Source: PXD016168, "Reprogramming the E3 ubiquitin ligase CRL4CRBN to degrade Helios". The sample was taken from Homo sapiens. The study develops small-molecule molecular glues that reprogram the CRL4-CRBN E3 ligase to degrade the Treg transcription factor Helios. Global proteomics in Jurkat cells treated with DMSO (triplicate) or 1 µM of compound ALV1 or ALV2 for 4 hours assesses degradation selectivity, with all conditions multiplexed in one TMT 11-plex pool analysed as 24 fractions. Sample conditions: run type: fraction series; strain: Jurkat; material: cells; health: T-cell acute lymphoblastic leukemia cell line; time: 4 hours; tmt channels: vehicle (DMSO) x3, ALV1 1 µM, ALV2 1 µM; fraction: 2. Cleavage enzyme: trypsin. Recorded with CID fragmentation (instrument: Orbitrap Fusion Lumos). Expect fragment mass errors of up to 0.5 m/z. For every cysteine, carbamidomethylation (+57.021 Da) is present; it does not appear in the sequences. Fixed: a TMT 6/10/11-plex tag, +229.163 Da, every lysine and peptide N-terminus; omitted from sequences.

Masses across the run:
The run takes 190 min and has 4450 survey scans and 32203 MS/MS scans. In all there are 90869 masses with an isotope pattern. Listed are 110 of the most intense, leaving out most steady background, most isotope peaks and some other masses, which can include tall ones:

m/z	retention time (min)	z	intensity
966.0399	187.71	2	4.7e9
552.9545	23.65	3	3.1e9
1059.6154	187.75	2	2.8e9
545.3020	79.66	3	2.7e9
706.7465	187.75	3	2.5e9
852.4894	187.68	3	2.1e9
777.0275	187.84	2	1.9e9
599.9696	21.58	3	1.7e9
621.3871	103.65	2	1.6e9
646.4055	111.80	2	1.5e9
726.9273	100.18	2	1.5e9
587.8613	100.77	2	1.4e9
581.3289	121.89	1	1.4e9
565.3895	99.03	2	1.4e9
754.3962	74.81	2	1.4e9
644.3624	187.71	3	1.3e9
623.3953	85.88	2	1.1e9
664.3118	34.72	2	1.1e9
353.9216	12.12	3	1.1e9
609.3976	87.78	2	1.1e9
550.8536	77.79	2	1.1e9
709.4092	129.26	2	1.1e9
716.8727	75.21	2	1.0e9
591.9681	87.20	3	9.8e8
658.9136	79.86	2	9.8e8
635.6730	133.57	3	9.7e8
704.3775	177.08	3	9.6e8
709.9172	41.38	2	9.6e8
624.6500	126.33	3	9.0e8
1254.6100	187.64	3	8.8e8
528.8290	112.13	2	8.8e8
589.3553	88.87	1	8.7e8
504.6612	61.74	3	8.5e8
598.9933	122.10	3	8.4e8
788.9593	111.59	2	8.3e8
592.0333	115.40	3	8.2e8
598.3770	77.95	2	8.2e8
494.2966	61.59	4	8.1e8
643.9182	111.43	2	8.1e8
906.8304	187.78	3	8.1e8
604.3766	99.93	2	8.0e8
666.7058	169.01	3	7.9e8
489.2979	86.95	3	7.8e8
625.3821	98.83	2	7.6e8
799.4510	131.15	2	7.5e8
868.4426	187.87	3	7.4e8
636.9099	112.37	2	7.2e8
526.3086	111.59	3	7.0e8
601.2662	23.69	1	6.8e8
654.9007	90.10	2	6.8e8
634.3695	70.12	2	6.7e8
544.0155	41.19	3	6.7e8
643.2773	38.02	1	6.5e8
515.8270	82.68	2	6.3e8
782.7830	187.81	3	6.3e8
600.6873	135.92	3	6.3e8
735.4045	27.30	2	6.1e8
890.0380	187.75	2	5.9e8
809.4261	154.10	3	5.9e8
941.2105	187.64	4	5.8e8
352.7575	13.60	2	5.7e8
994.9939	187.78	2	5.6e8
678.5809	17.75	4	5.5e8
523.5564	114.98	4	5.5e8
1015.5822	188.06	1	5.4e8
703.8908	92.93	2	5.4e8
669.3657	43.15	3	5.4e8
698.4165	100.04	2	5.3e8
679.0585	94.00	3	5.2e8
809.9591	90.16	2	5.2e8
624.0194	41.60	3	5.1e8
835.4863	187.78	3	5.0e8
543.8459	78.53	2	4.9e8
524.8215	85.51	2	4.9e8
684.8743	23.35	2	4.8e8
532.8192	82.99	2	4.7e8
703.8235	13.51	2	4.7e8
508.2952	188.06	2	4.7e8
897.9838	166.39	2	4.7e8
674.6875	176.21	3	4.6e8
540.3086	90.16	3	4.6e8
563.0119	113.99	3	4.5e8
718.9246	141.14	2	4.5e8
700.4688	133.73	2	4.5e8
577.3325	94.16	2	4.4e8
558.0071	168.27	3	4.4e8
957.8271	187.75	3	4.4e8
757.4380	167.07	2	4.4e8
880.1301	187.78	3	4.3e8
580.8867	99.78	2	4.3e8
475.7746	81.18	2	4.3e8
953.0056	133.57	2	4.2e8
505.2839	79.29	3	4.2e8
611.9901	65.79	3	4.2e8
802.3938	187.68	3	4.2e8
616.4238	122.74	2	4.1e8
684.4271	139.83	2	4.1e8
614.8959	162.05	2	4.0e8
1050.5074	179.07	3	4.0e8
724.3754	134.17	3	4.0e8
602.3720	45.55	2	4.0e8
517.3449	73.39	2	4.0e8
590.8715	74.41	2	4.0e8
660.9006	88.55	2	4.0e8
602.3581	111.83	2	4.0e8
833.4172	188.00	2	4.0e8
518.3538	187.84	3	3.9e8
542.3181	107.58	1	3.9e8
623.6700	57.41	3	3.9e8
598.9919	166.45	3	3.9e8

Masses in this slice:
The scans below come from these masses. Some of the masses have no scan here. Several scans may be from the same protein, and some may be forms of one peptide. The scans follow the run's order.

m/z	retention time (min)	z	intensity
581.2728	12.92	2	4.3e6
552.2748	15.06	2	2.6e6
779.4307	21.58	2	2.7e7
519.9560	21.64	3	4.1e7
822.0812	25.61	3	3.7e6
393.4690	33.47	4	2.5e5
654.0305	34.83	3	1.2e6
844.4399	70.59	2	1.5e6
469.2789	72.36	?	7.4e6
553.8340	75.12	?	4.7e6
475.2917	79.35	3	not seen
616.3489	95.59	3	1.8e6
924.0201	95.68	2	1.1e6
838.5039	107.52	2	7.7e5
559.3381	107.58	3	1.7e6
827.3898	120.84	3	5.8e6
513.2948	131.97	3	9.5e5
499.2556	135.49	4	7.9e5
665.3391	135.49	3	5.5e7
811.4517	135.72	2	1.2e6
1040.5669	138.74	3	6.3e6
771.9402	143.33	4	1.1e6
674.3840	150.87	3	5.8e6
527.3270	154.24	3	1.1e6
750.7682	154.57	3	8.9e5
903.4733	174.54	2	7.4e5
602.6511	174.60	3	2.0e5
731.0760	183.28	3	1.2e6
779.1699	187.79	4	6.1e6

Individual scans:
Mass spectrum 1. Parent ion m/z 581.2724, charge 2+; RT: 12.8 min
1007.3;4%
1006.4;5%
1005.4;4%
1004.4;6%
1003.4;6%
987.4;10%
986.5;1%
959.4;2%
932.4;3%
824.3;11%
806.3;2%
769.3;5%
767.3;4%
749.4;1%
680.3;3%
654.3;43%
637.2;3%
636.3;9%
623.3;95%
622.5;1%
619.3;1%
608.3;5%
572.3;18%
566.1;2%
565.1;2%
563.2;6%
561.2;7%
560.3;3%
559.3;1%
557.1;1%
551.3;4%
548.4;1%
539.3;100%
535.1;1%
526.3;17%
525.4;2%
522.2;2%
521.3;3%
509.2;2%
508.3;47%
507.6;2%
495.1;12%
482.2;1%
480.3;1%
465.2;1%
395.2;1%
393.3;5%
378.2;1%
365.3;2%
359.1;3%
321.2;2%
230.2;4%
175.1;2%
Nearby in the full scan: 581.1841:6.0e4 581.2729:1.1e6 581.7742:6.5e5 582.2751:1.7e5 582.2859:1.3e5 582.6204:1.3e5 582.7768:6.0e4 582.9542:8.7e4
Call: no reliable match

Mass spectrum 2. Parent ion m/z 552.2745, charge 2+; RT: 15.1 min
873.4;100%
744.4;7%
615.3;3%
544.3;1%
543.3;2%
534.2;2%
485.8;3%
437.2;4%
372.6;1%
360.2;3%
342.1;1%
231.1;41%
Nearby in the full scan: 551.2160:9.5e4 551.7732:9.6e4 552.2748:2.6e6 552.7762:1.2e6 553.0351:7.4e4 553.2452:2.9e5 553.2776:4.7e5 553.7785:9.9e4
Call: AAATAEEPD, 99%
What each peak is:
231.1,y2
342.1,y3-H2O
360.2,y3
544.3,b4
615.3,b5
744.4,b6
873.4,b7

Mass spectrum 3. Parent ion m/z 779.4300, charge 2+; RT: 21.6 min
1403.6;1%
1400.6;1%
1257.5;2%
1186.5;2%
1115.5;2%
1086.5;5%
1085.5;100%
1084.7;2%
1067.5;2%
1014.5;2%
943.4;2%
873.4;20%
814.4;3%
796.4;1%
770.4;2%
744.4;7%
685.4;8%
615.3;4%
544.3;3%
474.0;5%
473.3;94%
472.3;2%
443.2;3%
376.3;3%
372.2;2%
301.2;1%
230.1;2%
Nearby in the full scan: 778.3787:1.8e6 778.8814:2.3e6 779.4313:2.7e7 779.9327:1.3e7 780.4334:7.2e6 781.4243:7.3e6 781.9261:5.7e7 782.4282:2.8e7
Relative to scan 2, this peptide measures about 454.31 Da heavier. Recurring here: scan 2's b4, b5, b6 and b7. Moved by the same mass: that scan's y2 to 685.4 (y4 here), y3 to 814.4 (y5 here).
Call: AAATAEEPDPK, 99%
What each peak is:
301.2,b1
372.2,b2
376.3,y1
443.2,b3
472.3,y6 2+
473.3,y2
544.3,b4
615.3,b5
685.4,y4
744.4,b6
796.4,y5-H2O
814.4,y5
873.4,b7
943.4,y6
1014.5,y7
1067.5,b9-H2O
1085.5,b9
1086.5,b9 M+1
1115.5,y8
1186.5,y9

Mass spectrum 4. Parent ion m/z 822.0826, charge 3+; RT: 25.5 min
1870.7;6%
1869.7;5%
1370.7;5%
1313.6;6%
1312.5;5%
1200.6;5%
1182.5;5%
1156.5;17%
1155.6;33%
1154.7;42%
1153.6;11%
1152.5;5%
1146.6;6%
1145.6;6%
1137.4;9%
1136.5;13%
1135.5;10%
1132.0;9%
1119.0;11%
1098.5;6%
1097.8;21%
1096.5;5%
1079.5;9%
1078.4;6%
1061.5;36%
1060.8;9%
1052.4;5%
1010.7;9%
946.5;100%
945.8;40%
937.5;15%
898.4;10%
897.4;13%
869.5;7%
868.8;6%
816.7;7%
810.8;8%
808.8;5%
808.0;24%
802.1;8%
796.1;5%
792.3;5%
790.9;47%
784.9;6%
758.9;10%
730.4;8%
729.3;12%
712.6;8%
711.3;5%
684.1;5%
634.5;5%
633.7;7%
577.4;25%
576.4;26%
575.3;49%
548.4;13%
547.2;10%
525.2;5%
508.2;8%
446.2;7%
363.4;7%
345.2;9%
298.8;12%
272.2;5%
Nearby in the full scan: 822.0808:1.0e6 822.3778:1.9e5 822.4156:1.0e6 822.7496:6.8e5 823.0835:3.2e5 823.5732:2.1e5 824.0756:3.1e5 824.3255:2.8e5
Call: DTEPGPASGGTLGPSGEEAPRPR, 99%
What each peak is:
272.2,y2
298.8,y5 2+
345.2,b1
363.4,y6 2+
446.2,b2
508.2,y4-NH3
525.2,y4
547.2,a3 or y17 3+
548.4,y10 2+
575.3,b3
633.7,y12 2+
684.1,y13 2+
711.3,b5-H2O
712.6,y14 2+
729.3,b5
868.8,y18 2+
897.4,b7
945.8,y20 2+
1060.8,y22 2+
1078.4,y10-NH3
1098.5,b10
1135.5,y11-NH3
1136.5,b22-H2O 2+
1145.6,b22 2+
1152.5,y11
1312.5,b12

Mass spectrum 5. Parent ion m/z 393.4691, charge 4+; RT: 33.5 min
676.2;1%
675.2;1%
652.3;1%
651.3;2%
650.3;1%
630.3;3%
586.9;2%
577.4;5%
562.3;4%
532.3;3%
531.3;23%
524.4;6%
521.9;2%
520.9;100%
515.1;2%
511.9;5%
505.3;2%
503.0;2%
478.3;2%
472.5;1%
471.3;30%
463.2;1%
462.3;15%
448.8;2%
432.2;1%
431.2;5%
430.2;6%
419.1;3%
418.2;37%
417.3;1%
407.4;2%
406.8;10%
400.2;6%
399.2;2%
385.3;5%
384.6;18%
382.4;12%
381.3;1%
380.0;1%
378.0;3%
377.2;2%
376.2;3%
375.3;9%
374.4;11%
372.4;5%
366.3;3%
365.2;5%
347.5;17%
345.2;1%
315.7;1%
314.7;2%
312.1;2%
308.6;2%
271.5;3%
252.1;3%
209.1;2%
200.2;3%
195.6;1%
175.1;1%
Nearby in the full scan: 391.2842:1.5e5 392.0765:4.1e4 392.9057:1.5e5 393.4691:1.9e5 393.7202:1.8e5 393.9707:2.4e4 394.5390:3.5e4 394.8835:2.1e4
Call: STLVEHIYSHR, 99%
What each peak is:
347.5,y8 3+
400.2,b2-H2O
406.8,y6 2+
418.2,b2
419.1,b2 M+1
448.8,b6 2+
462.3,y7-H2O 2+
471.3,y7 2+
505.3,b7 2+
520.9,y8 2+
531.3,b3
532.3,b3 M+1
562.3,y4
577.4,y9 2+

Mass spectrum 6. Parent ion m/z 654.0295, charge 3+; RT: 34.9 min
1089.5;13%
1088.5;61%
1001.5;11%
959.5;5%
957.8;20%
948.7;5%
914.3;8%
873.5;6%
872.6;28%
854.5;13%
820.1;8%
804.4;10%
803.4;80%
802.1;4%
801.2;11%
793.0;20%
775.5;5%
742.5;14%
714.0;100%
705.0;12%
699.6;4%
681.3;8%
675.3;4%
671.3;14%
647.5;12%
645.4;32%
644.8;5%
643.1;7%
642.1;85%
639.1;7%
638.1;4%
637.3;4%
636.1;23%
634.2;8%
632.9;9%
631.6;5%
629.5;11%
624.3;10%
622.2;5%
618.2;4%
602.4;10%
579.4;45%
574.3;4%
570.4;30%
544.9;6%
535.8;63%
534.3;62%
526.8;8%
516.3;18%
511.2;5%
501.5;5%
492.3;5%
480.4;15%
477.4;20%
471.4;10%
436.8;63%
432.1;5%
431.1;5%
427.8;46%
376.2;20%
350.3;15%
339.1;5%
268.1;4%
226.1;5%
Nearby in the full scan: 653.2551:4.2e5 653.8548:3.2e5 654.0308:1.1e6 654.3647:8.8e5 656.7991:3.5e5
Call: NTETQPTSPQLGTK, 99%
What each peak is:
376.2,y1
436.8,y6 2+
471.4,y7-H2O 2+
477.4,y2
480.4,y7 2+
492.3,b7-H2O 2+
501.5,b7 2+
516.3,y3-H2O
534.3,y3
535.8,b8-H2O 2+
544.9,b8 2+
570.4,y9-H2O 2+
574.3,b3
579.4,y9 2+
629.5,y4-H2O
647.5,y4
675.3,b4
705.0,b11-H2O 2+
714.0,b11 2+
742.5,b12 2+
775.5,y5
793.0,b13 2+
803.4,b5
804.4,b5 M+1
854.5,y6-H2O
872.6,y6
873.5,y6 M+1
959.5,y7
1001.5,b7
1088.5,b8
1089.5,b8 M+1

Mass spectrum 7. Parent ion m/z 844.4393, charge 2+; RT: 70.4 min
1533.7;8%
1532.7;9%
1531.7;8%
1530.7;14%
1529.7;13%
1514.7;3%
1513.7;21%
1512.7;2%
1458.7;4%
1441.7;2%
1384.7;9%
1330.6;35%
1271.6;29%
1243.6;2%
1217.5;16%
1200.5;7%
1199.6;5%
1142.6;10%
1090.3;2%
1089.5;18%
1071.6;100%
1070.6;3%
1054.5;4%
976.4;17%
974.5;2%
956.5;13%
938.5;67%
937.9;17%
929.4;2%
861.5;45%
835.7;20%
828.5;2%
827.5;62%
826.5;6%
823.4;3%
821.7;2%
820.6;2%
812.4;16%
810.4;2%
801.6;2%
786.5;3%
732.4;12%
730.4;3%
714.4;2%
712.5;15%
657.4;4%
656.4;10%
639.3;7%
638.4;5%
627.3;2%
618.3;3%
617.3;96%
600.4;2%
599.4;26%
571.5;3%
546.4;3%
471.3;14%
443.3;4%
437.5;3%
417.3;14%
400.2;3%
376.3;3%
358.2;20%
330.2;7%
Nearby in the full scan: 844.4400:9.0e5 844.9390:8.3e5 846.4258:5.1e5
Call: QLQLDEDAELER, 99%
What each peak is:
330.2,a1
358.2,b1
400.2,y3-NH3
417.3,y3
443.3,a2
471.3,b2
546.4,y4
571.5,a3
599.4,b3
617.3,y5
618.3,y5 M+1
712.5,b4
714.4,y6-H2O
732.4,y6
810.4,b5-NH3
827.5,b5
828.5,b5 M+1
835.7,precursor-H2O 2+
861.5,y7
938.5,b6-H2O
956.5,b6
976.4,y8
1054.5,b7-NH3
1071.6,b7
1089.5,y9
1142.6,b8
1199.6,y10-H2O
1200.5,y10-NH3
1217.5,y10
1243.6,a9
1271.6,b9
1330.6,y11
1384.7,b10
1513.7,b11
1514.7,b11 M+1

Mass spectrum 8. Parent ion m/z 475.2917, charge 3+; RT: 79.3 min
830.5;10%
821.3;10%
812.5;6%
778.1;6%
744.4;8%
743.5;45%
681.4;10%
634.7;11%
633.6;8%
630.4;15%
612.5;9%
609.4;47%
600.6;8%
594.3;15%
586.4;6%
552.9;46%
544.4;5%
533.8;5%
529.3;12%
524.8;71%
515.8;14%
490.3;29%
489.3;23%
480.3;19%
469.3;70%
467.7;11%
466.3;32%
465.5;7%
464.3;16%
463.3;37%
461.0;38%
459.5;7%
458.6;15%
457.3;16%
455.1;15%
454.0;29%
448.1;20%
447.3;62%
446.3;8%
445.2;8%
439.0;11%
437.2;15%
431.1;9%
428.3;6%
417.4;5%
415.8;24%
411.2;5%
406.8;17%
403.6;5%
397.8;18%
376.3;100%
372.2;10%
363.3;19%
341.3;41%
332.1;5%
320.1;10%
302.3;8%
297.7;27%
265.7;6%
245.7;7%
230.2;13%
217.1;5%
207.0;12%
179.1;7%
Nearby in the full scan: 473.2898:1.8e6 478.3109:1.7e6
Call: SIVTLSM[Oxidation]AK, 99%
What each peak is:
297.7,y3 2+
341.3,y4 2+
363.3,b5-H2O 2+
372.2,b5 2+
376.3,y1
397.8,y5 2+
406.8,b6-H2O 2+
415.8,b6 2+
447.3,y2
448.1,y2 M+1
469.3,precursor-H2O 3+
480.3,b7-H2O 2+
515.8,b8-H2O 2+
524.8,b8 2+
529.3,b3
594.3,y3
630.4,b4
681.4,y4
743.5,b5
744.4,b5 M+1
812.5,b6-H2O
830.5,b6

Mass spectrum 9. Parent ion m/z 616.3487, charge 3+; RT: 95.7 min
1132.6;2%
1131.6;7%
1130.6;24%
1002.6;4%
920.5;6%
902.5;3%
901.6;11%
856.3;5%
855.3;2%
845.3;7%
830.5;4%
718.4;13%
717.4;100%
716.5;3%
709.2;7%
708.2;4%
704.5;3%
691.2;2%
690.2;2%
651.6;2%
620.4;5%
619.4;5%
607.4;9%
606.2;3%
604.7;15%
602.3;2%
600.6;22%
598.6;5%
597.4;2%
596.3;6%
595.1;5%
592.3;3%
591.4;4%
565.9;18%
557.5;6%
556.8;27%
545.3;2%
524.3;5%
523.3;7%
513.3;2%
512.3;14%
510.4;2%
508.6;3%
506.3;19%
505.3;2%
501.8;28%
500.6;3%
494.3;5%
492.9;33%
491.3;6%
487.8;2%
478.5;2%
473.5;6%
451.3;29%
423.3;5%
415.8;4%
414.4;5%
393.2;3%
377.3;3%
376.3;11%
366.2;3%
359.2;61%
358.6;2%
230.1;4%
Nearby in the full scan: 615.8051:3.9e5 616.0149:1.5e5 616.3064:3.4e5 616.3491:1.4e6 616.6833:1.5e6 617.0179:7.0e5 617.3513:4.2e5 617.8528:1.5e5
Call: YLIPNATQPES[Formyl]K, 90%
What each peak is:
359.2,y4 2+ or y1-NH3
376.3,y1
377.3,y1 M+1
393.2,b1
423.3,y5 2+
451.3,b6 2+
491.3,y2
492.9,b7-H2O 2+
501.8,b7 2+
506.3,b2
556.8,b8-H2O 2+
565.9,b8 2+
591.4,a3
602.3,y3-H2O
619.4,b3
716.5,b4
717.4,y4
718.4,y4 M+1
830.5,b5
901.6,b6
902.5,b6 M+1
1002.6,b7
1130.6,b8

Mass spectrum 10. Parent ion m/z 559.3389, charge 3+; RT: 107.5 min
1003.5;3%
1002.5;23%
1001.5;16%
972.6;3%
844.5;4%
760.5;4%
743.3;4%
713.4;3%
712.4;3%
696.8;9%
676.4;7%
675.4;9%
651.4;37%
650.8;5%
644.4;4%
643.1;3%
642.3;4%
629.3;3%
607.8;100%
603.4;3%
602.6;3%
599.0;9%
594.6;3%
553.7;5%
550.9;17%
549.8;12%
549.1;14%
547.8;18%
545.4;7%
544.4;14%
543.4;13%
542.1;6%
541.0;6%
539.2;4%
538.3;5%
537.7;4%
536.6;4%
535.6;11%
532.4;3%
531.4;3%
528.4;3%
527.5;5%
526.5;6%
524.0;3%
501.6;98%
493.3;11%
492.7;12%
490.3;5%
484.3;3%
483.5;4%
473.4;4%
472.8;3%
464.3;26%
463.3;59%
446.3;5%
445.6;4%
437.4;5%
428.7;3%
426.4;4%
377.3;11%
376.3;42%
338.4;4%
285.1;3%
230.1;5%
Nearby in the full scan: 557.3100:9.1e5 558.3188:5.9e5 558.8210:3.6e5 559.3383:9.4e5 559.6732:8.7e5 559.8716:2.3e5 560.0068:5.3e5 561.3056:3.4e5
Call: LSLTDNQIVSK, 98%
What each peak is:
376.3,y1
377.3,y1 M+1
446.3,y2-NH3
463.3,y2
501.6,b7 2+
543.4,b3
544.4,y3-H2O
549.1,b8-H2O 2+
607.8,b9 2+
644.4,b4
675.4,y4
1001.5,b7

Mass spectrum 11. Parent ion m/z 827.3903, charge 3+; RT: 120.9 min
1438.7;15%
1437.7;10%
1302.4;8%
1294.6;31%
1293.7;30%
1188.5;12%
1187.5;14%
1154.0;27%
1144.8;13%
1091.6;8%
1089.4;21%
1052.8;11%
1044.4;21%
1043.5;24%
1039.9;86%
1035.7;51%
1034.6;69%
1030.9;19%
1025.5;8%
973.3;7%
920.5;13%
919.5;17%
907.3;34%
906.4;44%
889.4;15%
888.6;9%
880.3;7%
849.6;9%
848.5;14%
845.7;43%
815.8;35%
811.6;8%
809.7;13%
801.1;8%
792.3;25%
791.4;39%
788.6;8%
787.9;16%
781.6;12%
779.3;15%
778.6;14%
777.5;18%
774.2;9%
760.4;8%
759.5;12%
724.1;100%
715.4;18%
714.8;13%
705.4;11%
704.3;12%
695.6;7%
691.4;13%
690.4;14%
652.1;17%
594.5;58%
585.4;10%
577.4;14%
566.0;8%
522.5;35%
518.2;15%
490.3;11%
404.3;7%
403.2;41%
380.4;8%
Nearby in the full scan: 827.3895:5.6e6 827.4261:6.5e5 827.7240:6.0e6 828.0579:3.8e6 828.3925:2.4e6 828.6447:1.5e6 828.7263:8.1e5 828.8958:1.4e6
Call: FLSLSAADGSDGSHDSWDVER, 99%
What each peak is:
403.2,y3
404.3,y3 M+1
490.3,b2
518.2,y4
522.5,y8 2+
566.0,y9 2+
577.4,b3
585.4,y10-H2O 2+
594.5,y10 2+
652.1,y11 2+
690.4,b4
695.6,y12 2+
704.3,y5
714.8,y13-H2O 2+
724.1,y13 2+
759.5,b5-H2O
760.4,b5-H2O M+1
777.5,b5
781.6,y14 2+
787.9,b14 2+
791.4,y6
792.3,y6 M+1
845.7,b15 2+
848.5,b6
849.6,b6 M+1
889.4,y7-NH3 or b16 2+
906.4,y7
919.5,b7
920.5,b7 M+1
1025.5,y8-H2O
1034.6,b8
1035.7,b8 M+1
1039.9,b18 2+
1043.5,y8
1052.8,y20 2+
1089.4,b19 2+
1091.6,b9
1144.8,b20-H2O 2+
1154.0,b20 2+
1187.5,y10
1188.5,y10 M+1
1293.7,b11
1302.4,y11
1437.7,b13

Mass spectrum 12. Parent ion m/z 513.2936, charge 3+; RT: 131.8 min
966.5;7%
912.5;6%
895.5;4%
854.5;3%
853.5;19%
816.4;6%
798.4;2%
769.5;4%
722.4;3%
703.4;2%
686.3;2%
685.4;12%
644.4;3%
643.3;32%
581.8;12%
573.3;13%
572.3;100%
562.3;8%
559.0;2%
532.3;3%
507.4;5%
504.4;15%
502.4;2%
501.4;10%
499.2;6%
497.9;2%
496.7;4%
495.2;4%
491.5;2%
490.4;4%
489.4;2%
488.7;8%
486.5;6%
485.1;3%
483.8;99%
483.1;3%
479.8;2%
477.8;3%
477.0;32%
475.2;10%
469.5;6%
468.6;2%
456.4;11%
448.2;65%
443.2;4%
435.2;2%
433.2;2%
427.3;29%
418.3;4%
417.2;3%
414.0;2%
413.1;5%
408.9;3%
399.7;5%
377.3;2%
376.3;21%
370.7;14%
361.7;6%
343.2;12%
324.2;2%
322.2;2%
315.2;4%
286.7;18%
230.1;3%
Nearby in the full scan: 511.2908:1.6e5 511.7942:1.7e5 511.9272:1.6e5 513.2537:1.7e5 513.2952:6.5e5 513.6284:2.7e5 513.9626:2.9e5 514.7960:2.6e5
Call: GVGAEPLLPWNR, 99%
What each peak is:
286.7,y4 2+
343.2,y5 2+
361.7,b6-H2O 2+
370.7,b6 2+
399.7,y6 2+
418.3,b7-H2O 2+
427.3,b7 2+
443.2,b3
448.2,y7 2+
475.2,y3
483.8,b8 2+
532.3,b9 2+
572.3,y4
573.3,y4 M+1
643.3,b5
644.4,b5 M+1
685.4,y5
686.3,y5 M+1
798.4,y6
853.5,b7
854.5,b7 M+1
895.5,y7
966.5,b8

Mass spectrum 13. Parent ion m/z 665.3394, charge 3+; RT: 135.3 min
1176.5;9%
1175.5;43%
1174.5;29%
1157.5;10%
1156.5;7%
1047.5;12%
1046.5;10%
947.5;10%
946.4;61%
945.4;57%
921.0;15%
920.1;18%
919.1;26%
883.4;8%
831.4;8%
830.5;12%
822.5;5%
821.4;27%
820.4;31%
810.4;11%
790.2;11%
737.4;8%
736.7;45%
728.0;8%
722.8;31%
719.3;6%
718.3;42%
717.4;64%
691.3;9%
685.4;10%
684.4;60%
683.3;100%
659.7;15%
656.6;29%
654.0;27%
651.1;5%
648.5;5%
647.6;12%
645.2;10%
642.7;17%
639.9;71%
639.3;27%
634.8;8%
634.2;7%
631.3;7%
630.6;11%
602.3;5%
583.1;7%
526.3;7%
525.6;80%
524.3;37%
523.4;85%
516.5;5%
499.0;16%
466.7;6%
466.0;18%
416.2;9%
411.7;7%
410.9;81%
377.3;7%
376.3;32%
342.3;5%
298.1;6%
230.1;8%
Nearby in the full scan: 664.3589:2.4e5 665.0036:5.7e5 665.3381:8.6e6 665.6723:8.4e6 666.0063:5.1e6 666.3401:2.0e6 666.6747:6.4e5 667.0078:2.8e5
Call: WWDLDTQHCFK, 99%
What each peak is:
342.3,y3 2+
376.3,y1
377.3,y1 M+1
410.9,y4 2+
416.2,b1
523.4,y2
524.3,y2 M+1
525.6,y6 2+
583.1,y7 2+
602.3,b2
639.3,y8 2+
656.6,b8 2+
659.7,precursor-H2O 3+
683.3,y3
717.4,b3
736.7,b9 2+
790.2,y10 2+
820.4,y4
830.5,b4
945.4,b5
1046.5,b6
1156.5,b7-H2O
1157.5,b7-NH3
1174.5,b7

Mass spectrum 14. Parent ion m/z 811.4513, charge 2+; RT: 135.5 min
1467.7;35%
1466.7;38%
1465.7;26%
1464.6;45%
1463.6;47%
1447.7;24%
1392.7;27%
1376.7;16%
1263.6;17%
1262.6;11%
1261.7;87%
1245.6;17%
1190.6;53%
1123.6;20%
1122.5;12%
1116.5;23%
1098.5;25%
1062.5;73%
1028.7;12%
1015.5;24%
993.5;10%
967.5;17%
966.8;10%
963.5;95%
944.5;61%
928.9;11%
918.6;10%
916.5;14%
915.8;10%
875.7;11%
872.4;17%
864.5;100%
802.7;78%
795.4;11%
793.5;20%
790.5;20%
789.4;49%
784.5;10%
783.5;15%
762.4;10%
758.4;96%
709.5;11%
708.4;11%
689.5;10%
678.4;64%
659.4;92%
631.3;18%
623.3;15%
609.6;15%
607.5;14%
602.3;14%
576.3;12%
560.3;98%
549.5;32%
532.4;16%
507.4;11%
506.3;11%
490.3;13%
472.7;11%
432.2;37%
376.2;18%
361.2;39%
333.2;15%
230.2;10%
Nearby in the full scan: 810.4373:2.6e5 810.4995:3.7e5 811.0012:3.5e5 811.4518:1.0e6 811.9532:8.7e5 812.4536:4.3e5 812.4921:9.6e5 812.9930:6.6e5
Call: MAQVVGEATFIAR, 99%
What each peak is:
333.2,a1
361.2,b1
432.2,b2
506.3,y4
532.4,a3
560.3,b3
631.3,a4 or y12 2+
659.4,b4
678.4,y6
758.4,b5
802.7,precursor-H2O 2+
864.5,y8
916.5,a7
944.5,b7
963.5,y9
1015.5,b8
1062.5,y10
1098.5,b9-H2O
1116.5,b9
1190.6,y11
1245.6,b10-H2O
1261.7,y12
1262.6,y12 M+1
1263.6,b10
1376.7,b11
1447.7,b12

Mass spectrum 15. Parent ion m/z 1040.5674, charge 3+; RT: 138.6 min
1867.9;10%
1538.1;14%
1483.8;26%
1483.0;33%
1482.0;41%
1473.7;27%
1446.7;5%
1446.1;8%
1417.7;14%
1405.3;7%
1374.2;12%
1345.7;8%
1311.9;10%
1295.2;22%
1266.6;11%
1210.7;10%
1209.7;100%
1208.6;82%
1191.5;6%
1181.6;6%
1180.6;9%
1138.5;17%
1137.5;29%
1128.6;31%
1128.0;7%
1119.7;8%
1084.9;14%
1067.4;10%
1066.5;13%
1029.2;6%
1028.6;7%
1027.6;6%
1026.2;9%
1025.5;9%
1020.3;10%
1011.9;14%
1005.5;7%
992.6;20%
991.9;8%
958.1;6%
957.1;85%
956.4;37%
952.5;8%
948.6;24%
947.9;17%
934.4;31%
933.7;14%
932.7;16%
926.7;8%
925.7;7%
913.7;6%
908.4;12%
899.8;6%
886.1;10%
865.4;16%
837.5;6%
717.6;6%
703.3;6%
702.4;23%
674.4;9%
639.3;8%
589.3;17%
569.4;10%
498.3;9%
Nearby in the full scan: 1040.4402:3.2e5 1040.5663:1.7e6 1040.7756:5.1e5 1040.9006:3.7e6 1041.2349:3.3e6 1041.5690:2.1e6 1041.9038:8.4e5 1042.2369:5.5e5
Call: GSGTGIYSNAAPPPVTYQGNLYR[Dimethyl]PLLR, 70%; or another sequence or form, 30%
What each peak is:
498.3,y4
569.4,b10 2+
589.3,b5
674.4,a6
702.4,b6
703.3,b6 M+1
837.5,a7
865.4,b7
908.4,y15 2+
934.4,b8-H2O
952.5,b8
956.4,y16 2+
991.9,y17 2+
1027.6,y18 2+
1066.5,b9
1067.4,b9 M+1
1084.9,y19 2+
1128.0,y20 2+
1137.5,b10
1138.5,b10 M+1
1180.6,a11
1191.5,b11-NH3
1208.6,b11
1209.7,y21 2+
1266.6,y22 2+
1295.2,y23 2+
1311.9,b23 2+
1374.2,y25 2+
1417.7,y26 2+
1473.7,b26 2+

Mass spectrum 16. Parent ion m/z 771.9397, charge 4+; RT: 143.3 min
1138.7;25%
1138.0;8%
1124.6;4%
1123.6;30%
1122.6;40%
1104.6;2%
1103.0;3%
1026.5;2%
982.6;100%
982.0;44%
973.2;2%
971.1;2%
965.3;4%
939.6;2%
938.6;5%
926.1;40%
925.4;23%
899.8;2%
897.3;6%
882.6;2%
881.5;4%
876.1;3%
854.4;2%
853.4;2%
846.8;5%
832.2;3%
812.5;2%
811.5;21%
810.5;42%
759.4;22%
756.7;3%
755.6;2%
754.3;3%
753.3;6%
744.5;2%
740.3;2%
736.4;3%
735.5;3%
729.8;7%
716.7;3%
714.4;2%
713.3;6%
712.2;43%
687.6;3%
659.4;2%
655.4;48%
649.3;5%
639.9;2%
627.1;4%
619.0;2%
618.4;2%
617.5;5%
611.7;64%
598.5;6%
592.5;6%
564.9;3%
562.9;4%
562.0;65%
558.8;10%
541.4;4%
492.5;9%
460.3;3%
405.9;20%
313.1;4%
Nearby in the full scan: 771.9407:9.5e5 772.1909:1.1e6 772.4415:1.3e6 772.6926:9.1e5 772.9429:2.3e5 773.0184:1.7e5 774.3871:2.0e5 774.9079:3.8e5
Call: RPASTAGLPTAGLPTATGLPSGAPPGVATIR, 90%
What each peak is:
405.9,y8 2+
460.3,y4
492.5,b8 2+
562.0,y12 2+
655.4,b12 2+
712.2,b13 2+
810.5,y8
811.5,y8 M+1
832.2,y18 2+
881.5,y9
882.6,y9 M+1
925.4,b18 2+
938.6,y10
939.6,y10 M+1
982.0,b19 2+
1122.6,y12
1123.6,y12 M+1

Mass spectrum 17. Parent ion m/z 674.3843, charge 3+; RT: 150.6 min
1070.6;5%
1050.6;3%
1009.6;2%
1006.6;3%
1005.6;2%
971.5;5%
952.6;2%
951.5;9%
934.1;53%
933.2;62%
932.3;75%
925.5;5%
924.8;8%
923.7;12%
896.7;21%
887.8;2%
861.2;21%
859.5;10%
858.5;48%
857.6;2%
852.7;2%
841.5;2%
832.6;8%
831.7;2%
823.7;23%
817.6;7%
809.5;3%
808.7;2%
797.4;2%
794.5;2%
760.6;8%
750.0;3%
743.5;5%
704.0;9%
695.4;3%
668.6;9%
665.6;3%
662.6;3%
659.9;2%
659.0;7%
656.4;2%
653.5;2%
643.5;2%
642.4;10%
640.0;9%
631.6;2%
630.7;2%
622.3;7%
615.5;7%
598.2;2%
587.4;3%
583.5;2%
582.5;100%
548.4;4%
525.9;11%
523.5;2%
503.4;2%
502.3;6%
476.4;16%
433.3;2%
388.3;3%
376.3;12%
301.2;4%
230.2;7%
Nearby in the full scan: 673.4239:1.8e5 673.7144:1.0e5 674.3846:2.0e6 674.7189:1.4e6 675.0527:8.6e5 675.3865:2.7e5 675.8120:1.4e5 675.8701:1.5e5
Call: no confident match

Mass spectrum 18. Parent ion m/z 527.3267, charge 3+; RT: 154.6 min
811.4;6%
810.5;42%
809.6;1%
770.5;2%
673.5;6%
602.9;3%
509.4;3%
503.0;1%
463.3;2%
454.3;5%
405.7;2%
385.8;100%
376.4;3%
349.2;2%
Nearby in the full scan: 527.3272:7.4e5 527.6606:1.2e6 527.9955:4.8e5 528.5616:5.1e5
Call: CLPPLPPLSK, 99%
What each peak is:
349.2,b4 2+
376.4,y1
385.8,y5 2+
454.3,b6 2+
463.3,y2
602.9,b9 2+
673.5,y4
770.5,y5
810.5,b5
811.4,b5 M+1

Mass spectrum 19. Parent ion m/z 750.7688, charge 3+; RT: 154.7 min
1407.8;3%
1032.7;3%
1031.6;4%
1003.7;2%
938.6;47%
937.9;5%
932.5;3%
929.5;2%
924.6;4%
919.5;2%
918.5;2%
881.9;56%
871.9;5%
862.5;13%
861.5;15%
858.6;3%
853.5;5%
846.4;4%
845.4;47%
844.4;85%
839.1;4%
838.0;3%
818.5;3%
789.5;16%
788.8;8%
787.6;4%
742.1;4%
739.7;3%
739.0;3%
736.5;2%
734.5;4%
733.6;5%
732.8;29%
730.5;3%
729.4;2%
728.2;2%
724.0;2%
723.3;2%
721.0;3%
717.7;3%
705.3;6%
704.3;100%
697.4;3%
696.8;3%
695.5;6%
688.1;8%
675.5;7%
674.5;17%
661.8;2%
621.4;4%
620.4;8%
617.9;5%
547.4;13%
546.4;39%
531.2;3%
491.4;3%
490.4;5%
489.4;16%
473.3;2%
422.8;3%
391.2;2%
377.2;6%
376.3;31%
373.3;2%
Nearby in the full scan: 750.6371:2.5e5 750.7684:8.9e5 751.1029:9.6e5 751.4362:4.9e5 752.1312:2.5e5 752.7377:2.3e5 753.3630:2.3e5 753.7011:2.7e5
Call: SADNQVPPPVSAALQGIK, 99%
What each peak is:
376.3,y1
377.2,y1 M+1
489.4,y2
490.4,y2 M+1
546.4,y3
547.4,y3 M+1
617.9,b10 2+
674.5,y4
675.5,y4 M+1
704.3,y12 2+
732.8,b13 2+
787.6,y5
788.8,b14 2+
844.4,b6
845.4,b6 M+1
858.6,y6
881.9,b16 2+

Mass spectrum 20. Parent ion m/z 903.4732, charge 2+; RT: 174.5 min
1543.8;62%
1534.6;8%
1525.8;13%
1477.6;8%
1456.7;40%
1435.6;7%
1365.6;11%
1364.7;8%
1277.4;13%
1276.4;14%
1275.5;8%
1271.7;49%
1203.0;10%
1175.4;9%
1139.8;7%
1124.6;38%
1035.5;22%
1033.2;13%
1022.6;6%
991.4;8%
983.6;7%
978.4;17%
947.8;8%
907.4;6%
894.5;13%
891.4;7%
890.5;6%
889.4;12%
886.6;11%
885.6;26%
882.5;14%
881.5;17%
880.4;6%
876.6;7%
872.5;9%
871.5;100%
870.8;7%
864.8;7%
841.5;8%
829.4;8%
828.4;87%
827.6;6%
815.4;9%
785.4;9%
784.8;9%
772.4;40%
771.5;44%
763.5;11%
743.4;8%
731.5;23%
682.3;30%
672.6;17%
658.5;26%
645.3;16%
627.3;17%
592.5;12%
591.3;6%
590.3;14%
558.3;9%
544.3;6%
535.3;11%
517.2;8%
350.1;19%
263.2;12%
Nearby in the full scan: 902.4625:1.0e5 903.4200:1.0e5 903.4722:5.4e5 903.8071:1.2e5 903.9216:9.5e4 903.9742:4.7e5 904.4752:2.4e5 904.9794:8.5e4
Call: VGGTNLGAPGAFGQSPF, 99%
What each peak is:
263.2,y2
350.1,y3
517.2,y5-H2O
535.3,y5
544.3,b4
658.5,b5
682.3,y6
743.4,a6
771.5,b6
828.4,b7
829.4,b7 M+1
871.5,a8
881.5,b8-H2O
889.4,y9-H2O
890.5,y9-H2O M+1
894.5,precursor-H2O 2+
907.4,y9
978.4,y10
1035.5,y11 or b10-H2O
1124.6,b11
1271.7,b12
1456.7,b14
1477.6,y16
1525.8,b15-H2O
1543.8,b15

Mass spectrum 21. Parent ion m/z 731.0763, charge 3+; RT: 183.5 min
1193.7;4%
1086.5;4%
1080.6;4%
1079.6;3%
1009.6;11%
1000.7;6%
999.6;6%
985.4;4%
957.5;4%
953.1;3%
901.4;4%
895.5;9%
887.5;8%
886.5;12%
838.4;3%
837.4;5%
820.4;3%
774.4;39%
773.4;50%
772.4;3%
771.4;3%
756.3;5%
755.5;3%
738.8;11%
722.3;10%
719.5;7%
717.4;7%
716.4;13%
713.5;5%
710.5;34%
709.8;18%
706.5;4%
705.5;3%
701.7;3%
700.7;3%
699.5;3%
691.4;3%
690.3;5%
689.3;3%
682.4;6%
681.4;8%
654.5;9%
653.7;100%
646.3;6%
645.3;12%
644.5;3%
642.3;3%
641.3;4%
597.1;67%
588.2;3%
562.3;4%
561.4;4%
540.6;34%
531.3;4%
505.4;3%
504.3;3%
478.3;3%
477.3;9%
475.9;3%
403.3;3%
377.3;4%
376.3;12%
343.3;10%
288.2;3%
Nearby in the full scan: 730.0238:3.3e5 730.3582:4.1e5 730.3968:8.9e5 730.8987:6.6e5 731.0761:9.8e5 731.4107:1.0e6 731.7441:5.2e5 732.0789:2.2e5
Call: IPPPAMNEIILGANQDIR, 99%
What each peak is:
288.2,y2
343.3,b1
403.3,y3
531.3,y4
540.6,b8 2+
597.1,b9 2+
645.3,y5
646.3,y5 M+1
653.7,b10 2+
705.5,b5
709.8,b11 2+
716.4,y6
717.4,y6 M+1
738.8,b12 2+
755.5,y7-H2O
756.3,y7-NH3
773.4,y7
886.5,y8
887.5,y8 M+1
999.6,y9
1079.6,b8

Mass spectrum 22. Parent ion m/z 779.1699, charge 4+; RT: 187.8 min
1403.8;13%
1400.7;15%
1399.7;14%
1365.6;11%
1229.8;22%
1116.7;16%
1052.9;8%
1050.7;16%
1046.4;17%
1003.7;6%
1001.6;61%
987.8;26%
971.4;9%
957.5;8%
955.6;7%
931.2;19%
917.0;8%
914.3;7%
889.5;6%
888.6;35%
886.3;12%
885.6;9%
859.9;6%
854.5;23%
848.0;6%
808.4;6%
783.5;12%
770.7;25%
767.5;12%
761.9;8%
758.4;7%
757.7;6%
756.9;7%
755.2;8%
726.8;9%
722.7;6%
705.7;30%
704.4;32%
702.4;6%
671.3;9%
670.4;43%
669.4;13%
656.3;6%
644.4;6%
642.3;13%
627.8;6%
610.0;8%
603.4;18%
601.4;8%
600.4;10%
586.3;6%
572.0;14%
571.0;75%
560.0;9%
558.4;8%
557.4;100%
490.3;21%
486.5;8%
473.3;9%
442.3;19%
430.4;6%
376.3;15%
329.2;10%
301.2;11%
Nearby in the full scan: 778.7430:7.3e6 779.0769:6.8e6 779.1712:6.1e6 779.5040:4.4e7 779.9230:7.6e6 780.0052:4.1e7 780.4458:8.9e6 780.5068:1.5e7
Call: GRGRGDWSVGAPGGVQEIT[Dehydrated]YTVPADK, 10%; or GRGRGD[Dehydrated]WSVGAPGGVQEITYTVPADK, 10%; or GRGRGDWS[Dehydrated]VGAPGGVQEITYTVPADK, 10%; or another sequence or form, 70%
The doubt is over which residue is modified.
What each peak is for the leading candidate:
329.2,b4 2+
376.3,y1
430.4,y6 2+
473.3,y2-H2O
610.0,y9 2+
642.3,y4-NH3
656.3,b4
670.4,b18 3+
758.4,y5
770.7,b14 2+
957.5,y17 2+
1046.4,b19 2+
1050.7,y19 2+
1229.8,y22 2+

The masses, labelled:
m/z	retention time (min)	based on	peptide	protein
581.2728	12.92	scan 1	unlabelled	-
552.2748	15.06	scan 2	AAATAEEPD	NAP1L4
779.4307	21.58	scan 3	AAATAEEPDPK	NAP1L4
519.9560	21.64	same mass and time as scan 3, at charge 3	AAATAEEPDPK	NAP1L4
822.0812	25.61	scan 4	DTEPGPASGGTLGPSGEEAPRPR	MTSS2
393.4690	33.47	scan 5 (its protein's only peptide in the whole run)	STLVEHIYSHR	ZNF747 (rests on one peptide)
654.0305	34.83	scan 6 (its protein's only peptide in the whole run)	NTETQPTSPQLGTK	BRD1 (rests on one peptide)
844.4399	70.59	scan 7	QLQLDEDAELER	RFC1
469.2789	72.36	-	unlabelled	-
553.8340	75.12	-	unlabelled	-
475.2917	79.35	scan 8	SIVTLSM[Oxidation]AK	HEATR5B
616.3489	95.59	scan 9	YLIPNATQPES[Formyl]K	YWHAB
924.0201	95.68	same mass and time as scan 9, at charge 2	YLIPNATQPES[Formyl]K	YWHAB
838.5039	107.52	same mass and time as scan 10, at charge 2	LSLTDNQIVSK	KDM3A
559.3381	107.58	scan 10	LSLTDNQIVSK	KDM3A
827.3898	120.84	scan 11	FLSLSAADGSDGSHDSWDVER	KDM3A
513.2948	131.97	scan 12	GVGAEPLLPWNR	XRN2
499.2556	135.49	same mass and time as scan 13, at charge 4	WWDLDTQHCFK	WDR3
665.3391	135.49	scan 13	WWDLDTQHCFK	WDR3
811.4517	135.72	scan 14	MAQVVGEATFIAR	HEATR5B
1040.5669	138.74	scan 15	GSGTGIYSNAAPPPVTYQGNLYR[Dimethyl]PLLR (uncertain)	XRN2, if the peptide is right
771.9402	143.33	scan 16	RPASTAGLPTAGLPTATGLPSGAPPGVATIR	MTSS2
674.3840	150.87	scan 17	unlabelled	-
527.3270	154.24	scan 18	CLPPLPPLSK	KDM3A
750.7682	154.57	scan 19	SADNQVPPPVSAALQGIK	HEATR5B
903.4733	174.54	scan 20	VGGTNLGAPGAFGQSPF	FUBP3
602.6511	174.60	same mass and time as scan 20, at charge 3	VGGTNLGAPGAFGQSPF	FUBP3
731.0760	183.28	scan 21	IPPPAMNEIILGANQDIR	RFC1
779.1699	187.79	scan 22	GRGRGDWSVGAPGGVQEIT[Dehydrated]YTVPADK (only a guess)	FUBP3, if the peptide is right

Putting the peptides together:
- Scans 2 and 3: 2 peptides of Nucleosome assembly protein 1-like 4 (NAP1L4, Q99733). These scans cover residues 147-157 of its 375 residues.
- Scans 4 and 16: 2 peptides of Protein MTSS 2 (MTSS2, Q765P7). These scans cover residues 404-426 and 535-565 of its 747 residues.
- Scans 7 and 21: 2 peptides of Replication factor C subunit 1 (RFC1, P35251). These scans cover residues 206-217 and 795-812 of its 1148 residues.
- Scans 8, 14 and 19: 3 peptides of HEAT repeat-containing protein 5B (HEATR5B, Q9P2D3). These scans cover residues 879-891 and 1796-1822 of its 2071 residues.
- Scans 10, 11 and 18: 3 peptides of Lysine-specific demethylase 3A (KDM3A, Q9Y4C1). These scans cover residues 17-37, 158-168 and 852-861 of its 1321 residues.